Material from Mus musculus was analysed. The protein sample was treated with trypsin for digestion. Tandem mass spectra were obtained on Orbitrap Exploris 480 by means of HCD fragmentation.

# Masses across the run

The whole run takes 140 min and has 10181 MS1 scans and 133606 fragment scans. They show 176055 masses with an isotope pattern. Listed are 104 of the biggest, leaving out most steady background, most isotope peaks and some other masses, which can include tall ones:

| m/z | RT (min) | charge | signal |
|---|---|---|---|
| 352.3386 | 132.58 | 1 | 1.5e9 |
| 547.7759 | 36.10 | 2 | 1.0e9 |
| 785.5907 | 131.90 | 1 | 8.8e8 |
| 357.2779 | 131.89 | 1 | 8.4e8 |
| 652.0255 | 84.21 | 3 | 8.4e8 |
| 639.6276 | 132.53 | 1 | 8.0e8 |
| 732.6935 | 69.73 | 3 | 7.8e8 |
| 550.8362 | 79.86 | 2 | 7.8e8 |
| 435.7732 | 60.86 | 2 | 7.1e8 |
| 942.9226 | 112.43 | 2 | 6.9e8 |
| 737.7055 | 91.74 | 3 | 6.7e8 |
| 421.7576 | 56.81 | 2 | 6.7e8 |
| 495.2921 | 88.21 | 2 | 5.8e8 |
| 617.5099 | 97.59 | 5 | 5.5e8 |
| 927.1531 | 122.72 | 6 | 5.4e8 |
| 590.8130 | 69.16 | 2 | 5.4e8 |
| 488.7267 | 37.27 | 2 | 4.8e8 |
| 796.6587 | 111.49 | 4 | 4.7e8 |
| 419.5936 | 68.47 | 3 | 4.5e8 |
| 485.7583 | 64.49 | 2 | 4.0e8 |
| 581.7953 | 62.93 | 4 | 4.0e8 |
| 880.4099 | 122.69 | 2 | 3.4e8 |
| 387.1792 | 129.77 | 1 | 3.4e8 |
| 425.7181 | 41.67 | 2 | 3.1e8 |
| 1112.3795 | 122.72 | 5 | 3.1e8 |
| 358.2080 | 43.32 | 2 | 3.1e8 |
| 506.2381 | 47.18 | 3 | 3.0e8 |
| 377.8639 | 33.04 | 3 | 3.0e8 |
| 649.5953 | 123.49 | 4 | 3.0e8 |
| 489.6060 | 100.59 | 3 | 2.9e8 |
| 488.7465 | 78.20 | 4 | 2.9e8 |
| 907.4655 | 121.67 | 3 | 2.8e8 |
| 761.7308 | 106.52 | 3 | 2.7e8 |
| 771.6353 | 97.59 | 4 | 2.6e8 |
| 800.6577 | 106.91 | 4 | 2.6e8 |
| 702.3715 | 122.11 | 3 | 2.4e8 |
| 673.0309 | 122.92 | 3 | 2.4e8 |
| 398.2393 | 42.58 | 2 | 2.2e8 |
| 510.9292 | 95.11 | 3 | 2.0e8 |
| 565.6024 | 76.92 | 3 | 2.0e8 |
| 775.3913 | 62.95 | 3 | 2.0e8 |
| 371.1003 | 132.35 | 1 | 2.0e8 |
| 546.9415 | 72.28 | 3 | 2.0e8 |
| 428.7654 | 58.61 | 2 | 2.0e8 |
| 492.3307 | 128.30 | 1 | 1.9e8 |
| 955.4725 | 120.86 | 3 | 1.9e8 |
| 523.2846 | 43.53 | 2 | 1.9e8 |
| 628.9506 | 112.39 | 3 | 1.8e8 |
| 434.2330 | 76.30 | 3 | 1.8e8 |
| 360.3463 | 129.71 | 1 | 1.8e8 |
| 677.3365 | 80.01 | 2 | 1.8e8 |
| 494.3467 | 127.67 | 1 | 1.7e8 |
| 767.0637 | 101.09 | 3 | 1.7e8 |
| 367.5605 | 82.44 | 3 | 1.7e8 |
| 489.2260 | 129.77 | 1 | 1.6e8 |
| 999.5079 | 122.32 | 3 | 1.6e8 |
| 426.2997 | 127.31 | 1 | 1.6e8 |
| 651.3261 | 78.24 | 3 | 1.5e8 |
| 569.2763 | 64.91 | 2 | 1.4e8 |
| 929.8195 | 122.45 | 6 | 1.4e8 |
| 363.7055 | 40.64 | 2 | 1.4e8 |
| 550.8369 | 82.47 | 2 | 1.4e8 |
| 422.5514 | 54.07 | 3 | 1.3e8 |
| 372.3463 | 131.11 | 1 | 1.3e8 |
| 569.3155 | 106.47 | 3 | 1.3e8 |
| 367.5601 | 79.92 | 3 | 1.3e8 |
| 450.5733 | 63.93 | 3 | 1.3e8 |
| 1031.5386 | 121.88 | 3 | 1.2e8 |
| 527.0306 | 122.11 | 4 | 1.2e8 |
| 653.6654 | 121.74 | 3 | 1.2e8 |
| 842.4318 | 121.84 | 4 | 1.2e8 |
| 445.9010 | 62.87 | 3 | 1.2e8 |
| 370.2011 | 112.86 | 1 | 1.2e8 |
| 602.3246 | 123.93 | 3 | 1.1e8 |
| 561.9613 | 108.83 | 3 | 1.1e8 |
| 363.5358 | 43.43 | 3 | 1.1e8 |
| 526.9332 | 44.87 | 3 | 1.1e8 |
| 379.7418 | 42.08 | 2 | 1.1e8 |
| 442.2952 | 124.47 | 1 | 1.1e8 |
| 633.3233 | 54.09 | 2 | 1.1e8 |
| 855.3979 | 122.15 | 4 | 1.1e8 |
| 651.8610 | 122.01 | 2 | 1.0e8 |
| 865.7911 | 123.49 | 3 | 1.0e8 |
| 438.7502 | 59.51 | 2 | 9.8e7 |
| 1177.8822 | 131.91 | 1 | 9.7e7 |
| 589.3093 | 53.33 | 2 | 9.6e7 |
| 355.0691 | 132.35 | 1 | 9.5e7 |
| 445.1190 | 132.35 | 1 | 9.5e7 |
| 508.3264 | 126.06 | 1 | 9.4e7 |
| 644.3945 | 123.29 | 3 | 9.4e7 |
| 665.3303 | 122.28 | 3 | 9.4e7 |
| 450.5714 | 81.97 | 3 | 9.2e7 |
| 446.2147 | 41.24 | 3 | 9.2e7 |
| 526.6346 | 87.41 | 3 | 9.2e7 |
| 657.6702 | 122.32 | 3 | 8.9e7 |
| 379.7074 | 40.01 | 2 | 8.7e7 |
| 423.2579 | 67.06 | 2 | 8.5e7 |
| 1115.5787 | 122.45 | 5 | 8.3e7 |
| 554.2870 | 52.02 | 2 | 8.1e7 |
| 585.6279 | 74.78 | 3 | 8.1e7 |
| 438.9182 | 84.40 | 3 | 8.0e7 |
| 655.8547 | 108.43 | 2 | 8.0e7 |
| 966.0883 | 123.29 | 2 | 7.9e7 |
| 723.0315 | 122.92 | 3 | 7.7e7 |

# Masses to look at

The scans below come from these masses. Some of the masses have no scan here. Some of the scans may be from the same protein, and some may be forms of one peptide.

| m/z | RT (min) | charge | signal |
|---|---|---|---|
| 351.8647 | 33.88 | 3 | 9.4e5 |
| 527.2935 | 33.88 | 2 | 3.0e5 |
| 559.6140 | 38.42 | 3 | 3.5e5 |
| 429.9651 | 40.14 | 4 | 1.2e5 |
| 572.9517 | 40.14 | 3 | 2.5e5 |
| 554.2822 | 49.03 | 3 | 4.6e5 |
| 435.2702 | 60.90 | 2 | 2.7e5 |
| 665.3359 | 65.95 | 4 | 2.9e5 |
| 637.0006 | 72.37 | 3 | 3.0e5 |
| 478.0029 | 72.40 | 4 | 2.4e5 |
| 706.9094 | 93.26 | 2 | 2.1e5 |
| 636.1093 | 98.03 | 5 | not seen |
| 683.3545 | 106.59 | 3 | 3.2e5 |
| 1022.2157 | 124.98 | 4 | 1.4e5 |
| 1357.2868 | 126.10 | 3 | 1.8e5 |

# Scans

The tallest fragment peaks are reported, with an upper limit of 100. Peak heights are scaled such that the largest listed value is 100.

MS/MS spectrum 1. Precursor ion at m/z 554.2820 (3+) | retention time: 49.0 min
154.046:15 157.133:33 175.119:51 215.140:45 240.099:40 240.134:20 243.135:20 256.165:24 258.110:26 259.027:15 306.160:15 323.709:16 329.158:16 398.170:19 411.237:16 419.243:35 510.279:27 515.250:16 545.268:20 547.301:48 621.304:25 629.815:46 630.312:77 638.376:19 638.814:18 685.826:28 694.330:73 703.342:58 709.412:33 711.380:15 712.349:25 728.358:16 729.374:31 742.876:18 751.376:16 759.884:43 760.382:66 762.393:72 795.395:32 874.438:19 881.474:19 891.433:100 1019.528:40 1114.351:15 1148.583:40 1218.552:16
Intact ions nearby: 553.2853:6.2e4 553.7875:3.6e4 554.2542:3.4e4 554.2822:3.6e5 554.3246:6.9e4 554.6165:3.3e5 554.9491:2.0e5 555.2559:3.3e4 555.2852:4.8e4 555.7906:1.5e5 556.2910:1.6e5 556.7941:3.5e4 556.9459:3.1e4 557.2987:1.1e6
Ranked matches:
  AALEQEKESQQLMR (0.99)
Source protein: Early endosome antigen 1 (Eea1, Q8BL66)
Peak annotations: 175.119 (y1); 215.140 (internal LE-28); 240.099 (internal EQ-18); 243.135 (internal LE); 256.165 (b3); 258.110 (internal EQ); 306.160 (y2); 419.243 (y3); 547.301 (y4); 629.815 (y10-18^2); 630.312 (y10-17^2); 638.814 (y10^2); 694.330 (y11-18^2); 703.342 (y11^2); 751.376 (y12-17^2); 759.884 (y12^2); 760.382 (y12^2 13C); 762.393 (y6); 795.395 (y13^2); 891.433 (y7); 1019.528 (y8); 1148.583 (y9)

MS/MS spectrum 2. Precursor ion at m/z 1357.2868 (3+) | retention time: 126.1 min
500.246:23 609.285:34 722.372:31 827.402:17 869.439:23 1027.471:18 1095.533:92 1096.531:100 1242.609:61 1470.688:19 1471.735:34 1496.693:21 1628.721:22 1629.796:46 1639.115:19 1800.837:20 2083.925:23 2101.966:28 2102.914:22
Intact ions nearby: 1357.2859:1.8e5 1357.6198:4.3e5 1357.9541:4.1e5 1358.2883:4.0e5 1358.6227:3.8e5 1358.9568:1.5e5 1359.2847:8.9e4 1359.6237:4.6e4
Ranked matches:
  SLGQNPTEAELQDMINEVDADGNGTIDFPEFLTMMAR (0.90)
Source protein: Calmodulin-1 (Calm1, P0DP26)
Peak annotations: 500.246 (b5); 609.285 (y5); 722.372 (y6); 869.439 (y7); 1027.471 (b10); 1095.533 (y9); 1096.531 (y9 13C); 1242.609 (y10); 2083.925 (y19-17)

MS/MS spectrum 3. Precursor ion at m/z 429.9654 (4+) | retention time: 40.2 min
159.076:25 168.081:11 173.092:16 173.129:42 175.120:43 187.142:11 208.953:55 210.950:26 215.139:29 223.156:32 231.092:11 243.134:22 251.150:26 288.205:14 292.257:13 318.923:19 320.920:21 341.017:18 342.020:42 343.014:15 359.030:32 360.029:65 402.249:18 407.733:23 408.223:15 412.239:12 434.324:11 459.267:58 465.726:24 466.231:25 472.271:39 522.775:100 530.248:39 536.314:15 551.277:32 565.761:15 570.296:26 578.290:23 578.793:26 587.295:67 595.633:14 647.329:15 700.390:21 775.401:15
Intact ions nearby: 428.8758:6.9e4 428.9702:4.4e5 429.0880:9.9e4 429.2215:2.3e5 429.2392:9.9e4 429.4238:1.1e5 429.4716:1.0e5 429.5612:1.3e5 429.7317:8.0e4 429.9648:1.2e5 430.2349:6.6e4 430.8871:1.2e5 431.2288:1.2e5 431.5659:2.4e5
Ranked matches:
  HLLGAEHGDEAQGGGLR (0.99)
Source protein: WD repeat-containing protein 18 (Wdr18, Q4VBE8)
Peak annotations: 175.120 (y1); 223.156 (a2); 251.150 (b2); 288.205 (y2); 402.249 (y4); 459.267 (y5); 465.726 (b9^2); 466.231 (b9^2 13C); 530.248 (b10^2); 565.761 (b11^2); 570.296 (y6-17)

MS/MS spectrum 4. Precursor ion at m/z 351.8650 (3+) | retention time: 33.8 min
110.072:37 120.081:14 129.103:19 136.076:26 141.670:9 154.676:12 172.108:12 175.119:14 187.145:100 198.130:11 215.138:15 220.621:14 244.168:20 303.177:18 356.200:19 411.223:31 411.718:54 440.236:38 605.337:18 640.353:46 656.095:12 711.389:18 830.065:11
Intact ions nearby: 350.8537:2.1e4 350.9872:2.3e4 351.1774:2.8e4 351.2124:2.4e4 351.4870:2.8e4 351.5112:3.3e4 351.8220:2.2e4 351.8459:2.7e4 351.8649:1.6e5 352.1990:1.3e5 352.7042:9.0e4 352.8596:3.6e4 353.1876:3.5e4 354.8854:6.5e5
Ranked matches:
  TLQASLHQR (0.99)
Source protein: Early endosome antigen 1 (Eea1, Q8BL66)
Peak annotations: 110.072 (H immonium); 175.119 (y1); 187.145 (a2); 215.138 (b2); 220.621 (y3^2); 303.177 (y2); 356.200 (y6^2); 411.223 (y7-18^2); 411.718 (y7-17^2); 440.236 (y3); 640.353 (y5); 711.389 (y6)

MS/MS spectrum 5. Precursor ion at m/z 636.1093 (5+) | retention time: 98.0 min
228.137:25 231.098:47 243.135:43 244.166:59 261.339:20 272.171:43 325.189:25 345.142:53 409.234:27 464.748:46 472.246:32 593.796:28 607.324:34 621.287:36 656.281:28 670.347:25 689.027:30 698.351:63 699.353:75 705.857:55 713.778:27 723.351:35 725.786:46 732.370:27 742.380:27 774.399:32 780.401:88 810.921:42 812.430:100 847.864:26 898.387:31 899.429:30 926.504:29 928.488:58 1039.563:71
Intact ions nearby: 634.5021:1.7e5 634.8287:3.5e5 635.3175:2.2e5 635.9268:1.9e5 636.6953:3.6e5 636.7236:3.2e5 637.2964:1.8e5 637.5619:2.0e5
Ranked matches: not identified

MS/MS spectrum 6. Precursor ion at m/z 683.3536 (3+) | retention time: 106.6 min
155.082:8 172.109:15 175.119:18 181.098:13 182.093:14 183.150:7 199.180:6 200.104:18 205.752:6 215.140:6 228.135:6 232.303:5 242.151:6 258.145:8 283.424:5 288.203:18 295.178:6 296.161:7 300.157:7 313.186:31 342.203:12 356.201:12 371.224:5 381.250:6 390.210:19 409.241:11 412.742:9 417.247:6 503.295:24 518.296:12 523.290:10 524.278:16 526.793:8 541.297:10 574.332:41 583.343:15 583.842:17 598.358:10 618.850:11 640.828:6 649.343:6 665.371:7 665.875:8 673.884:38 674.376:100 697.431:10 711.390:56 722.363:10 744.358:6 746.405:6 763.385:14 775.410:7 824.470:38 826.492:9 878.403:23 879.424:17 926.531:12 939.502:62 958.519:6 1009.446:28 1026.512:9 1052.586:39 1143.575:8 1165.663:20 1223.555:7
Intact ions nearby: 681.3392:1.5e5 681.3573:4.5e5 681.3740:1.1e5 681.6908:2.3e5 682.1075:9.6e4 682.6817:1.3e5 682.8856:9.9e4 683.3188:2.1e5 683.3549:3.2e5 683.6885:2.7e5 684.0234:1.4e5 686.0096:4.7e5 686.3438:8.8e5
Ranked matches:
  KELVQVQTLMDNMTLER (0.99)
Source protein: Early endosome antigen 1 (Eea1, Q8BL66)
Peak annotations: 175.119 (y1); 258.145 (b2); 371.224 (b3); 417.247 (y3); 518.296 (y4); 598.358 (b5); 649.343 (y5); 697.431 (b6); 763.385 (y6); 878.403 (y7); 926.531 (b8); 1009.446 (y8); 1223.555 (y10)

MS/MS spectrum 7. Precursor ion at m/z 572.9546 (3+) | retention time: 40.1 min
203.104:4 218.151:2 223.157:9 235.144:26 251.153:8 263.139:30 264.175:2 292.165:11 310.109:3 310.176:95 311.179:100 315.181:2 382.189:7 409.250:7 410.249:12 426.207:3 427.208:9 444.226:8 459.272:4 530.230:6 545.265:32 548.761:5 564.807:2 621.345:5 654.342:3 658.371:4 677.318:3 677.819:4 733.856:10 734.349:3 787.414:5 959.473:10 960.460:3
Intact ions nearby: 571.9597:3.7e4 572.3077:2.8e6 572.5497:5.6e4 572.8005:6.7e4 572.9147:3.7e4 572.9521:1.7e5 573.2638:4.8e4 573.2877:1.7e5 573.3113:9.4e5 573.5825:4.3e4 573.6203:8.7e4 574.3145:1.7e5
Ranked matches:
  HLLGAEHGDEAQGGGLR (0.90)
Source protein: WD repeat-containing protein 18 (Wdr18, Q4VBE8)
Peak annotations: 223.157 (a2); 251.153 (b2); 459.272 (y5); 548.761 (y11^2); 621.345 (b6); 658.371 (y7); 677.318 (y14^2); 677.819 (b14-18^2); 733.856 (y15^2); 787.414 (y8)

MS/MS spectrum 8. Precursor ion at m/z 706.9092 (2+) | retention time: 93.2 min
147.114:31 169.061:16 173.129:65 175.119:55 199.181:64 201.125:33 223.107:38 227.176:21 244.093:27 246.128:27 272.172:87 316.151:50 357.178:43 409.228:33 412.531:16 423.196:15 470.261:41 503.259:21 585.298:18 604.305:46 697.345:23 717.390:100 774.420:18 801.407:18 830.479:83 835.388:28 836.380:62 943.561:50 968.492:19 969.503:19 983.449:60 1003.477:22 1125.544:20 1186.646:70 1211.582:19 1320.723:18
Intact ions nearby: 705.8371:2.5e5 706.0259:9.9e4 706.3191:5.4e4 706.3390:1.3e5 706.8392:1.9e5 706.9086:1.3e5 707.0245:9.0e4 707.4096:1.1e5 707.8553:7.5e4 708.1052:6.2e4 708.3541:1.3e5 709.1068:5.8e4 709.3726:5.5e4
Ranked matches:
  IINELILTAQER (0.99)
Source protein: Far upstream element (FUSE) binding protein 3 (Fubp3, Q3TIX6)
Peak annotations: 175.119 (y1); 199.181 (a2); 227.176 (b2); 357.178 (internal INE); 470.261 (b4); 503.259 (y4); 604.305 (y5); 717.390 (y6); 830.479 (y7); 943.561 (y8); 1186.646 (y10)

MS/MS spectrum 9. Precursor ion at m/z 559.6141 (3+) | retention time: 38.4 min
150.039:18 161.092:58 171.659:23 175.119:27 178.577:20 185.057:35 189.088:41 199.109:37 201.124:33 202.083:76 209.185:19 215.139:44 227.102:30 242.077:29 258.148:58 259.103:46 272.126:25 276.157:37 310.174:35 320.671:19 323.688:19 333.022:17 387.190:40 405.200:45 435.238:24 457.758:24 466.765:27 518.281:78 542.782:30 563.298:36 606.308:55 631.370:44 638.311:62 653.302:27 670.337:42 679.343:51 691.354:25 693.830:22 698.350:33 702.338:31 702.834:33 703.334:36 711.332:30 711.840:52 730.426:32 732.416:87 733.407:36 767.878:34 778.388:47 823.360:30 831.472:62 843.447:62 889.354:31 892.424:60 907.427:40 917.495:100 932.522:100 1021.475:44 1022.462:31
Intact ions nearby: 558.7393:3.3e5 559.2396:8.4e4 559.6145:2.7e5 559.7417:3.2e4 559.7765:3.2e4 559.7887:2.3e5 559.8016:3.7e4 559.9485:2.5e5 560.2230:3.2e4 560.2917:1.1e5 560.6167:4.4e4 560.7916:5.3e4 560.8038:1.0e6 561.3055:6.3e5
Against scan 1, the neutral mass is about 16.00 Da heavier. Shared peaks include scan 1's y1. Shifted by that mass, divided by the ion's charge: scan 1's y3 to 435.238, y4 to 563.298, y6 to 778.388, y7 to 907.427, y11^2 to 711.332.
Ranked matches:
  AALEQEKESQQLM(ox)R (0.99)
Source protein: Early endosome antigen 1 (Eea1, Q8BL66)
Peak annotations: 175.119 (y1); 435.238 (y3); 563.298 (y4); 638.311 (y10-17^2); 679.343 (y11-64^2); 691.354 (y5); 702.338 (y11-18^2); 702.834 (y11-17^2); 703.334 (y11-17^2 13C); 711.332 (y11^2); 767.878 (y12^2); 778.388 (y6); 907.427 (y7)
Likely also present: SNGQTIIEEK [z=2] - 202.083 (b2); 259.103 (b3); 276.157 (y2); 405.200 (y3); 518.281 (y4); 631.370 (y5); 732.416 (y6); 917.495 (y8)

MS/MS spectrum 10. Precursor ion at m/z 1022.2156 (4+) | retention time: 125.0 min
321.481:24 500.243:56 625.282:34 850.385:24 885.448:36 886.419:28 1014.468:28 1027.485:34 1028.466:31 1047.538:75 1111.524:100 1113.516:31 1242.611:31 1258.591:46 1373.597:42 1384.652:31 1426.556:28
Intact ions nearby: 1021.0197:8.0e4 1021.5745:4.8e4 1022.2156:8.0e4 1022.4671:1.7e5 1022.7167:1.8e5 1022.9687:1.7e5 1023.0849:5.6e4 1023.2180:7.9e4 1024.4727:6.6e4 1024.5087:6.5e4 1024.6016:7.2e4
Ranked matches:
  SLGQNPTEAELQDMINEVDADGNGTIDFPEFLTM(ox)MAR (0.35)
  SLGQNPTEAELQDMINEVDADGNGTIDFPEFLTMM(ox)AR (0.25)
Source protein: Calmodulin-1 (Calm1, P0DP26), if the peptide is right
Peak annotations, taking the likeliest candidate: 500.243 (b5); 625.282 (y5); 885.448 (y7); 1014.468 (y8); 1027.485 (b10); 1111.524 (y9); 1258.591 (y10); 1373.597 (y11)

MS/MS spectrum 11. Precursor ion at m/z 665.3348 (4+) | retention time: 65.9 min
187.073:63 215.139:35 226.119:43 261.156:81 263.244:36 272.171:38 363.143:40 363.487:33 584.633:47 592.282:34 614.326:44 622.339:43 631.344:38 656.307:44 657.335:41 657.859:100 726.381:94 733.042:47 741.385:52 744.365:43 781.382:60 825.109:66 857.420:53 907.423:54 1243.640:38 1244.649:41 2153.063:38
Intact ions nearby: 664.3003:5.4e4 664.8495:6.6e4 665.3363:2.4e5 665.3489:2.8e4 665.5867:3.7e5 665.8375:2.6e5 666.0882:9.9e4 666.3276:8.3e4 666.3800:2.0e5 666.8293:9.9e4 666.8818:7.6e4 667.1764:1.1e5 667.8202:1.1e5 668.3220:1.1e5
Ranked matches:
  ADLQNHLDTAQHALQDKQQELNK (0.90)
Source protein: Early endosome antigen 1 (Eea1, Q8BL66)
Peak annotations: 187.073 (b2); 261.156 (y2); 584.633 (y15^3); 614.326 (y5-17); 622.339 (y10^2); 631.344 (y5); 657.859 (y11^2); 726.381 (y12^2); 741.385 (y6-18); 744.365 (y19^3); 907.423 (b8); 1243.640 (y10); 1244.649 (y10 13C)

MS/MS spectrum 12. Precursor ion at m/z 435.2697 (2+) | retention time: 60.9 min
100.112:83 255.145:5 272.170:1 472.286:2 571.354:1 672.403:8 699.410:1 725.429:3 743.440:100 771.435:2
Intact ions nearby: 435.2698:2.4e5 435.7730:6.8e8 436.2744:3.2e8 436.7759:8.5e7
Ranked matches:
  LQSRLPR (0.55)
Source protein: ATP-dependent DNA/RNA helicase DHX36 (Dhx36, Q8VHK9), if the peptide is right
Peak annotations: 255.145 (y2-17); 272.170 (y2)

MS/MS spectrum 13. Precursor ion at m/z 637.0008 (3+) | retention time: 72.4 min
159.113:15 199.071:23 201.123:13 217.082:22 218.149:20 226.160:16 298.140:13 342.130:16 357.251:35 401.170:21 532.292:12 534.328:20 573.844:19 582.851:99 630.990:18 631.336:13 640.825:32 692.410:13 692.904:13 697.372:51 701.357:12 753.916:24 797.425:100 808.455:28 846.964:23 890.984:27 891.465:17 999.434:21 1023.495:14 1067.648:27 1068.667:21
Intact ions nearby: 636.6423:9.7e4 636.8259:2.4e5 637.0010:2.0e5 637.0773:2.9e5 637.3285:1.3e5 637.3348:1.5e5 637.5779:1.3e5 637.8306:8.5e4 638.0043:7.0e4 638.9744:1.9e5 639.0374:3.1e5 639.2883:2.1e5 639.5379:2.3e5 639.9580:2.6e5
Ranked matches:
  ESVSLLEKEREDLYAK (0.90)
Source protein: Early endosome antigen 1 (Eea1, Q8BL66)
Peak annotations: 199.071 (b2-18); 201.123 (y2-17); 217.082 (b2); 218.149 (y2); 298.140 (b3-18); 630.990 (prec-18^3); 631.336 (prec-17^3); 640.825 (y10^2); 697.372 (y11^2); 753.916 (y12^2); 797.425 (y13^2); 846.964 (y14^2); 1023.495 (y8)

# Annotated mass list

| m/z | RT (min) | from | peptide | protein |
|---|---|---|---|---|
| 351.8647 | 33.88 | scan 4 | TLQASLHQR | Eea1 |
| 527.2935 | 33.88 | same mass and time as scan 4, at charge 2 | TLQASLHQR | Eea1 |
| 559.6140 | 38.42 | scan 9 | AALEQEKESQQLM(ox)R | Eea1 |
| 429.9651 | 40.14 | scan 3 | HLLGAEHGDEAQGGGLR | Wdr18 |
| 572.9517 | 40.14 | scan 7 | HLLGAEHGDEAQGGGLR | Wdr18 |
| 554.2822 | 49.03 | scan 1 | AALEQEKESQQLMR | Eea1 |
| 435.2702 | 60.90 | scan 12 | LQSRLPR (uncertain) | Dhx36, if the peptide is right |
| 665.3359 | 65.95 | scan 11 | ADLQNHLDTAQHALQDKQQELNK | Eea1 |
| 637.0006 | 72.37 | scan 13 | ESVSLLEKEREDLYAK | Eea1 |
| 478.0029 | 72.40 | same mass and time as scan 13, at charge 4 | ESVSLLEKEREDLYAK | Eea1 |
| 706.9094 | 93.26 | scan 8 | IINELILTAQER | Fubp3 |
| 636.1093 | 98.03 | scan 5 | unassigned | - |
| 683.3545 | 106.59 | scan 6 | KELVQVQTLMDNMTLER | Eea1 |
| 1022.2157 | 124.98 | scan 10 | SLGQNPTEAELQDMINEVDADGNGTIDFPEFLTM(ox)MAR (only a guess) | Calm1, if the peptide is right |
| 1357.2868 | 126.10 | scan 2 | SLGQNPTEAELQDMINEVDADGNGTIDFPEFLTMMAR | Calm1 |

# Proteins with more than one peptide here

- Scans 1, 4, 6, 9, 11 and 13: 5 peptides of Early endosome antigen 1 (Eea1, Q8BL66). These scans cover residues 228-244, 334-342, 537-552, 663-685 and 1184-1197 of its 1411 residues.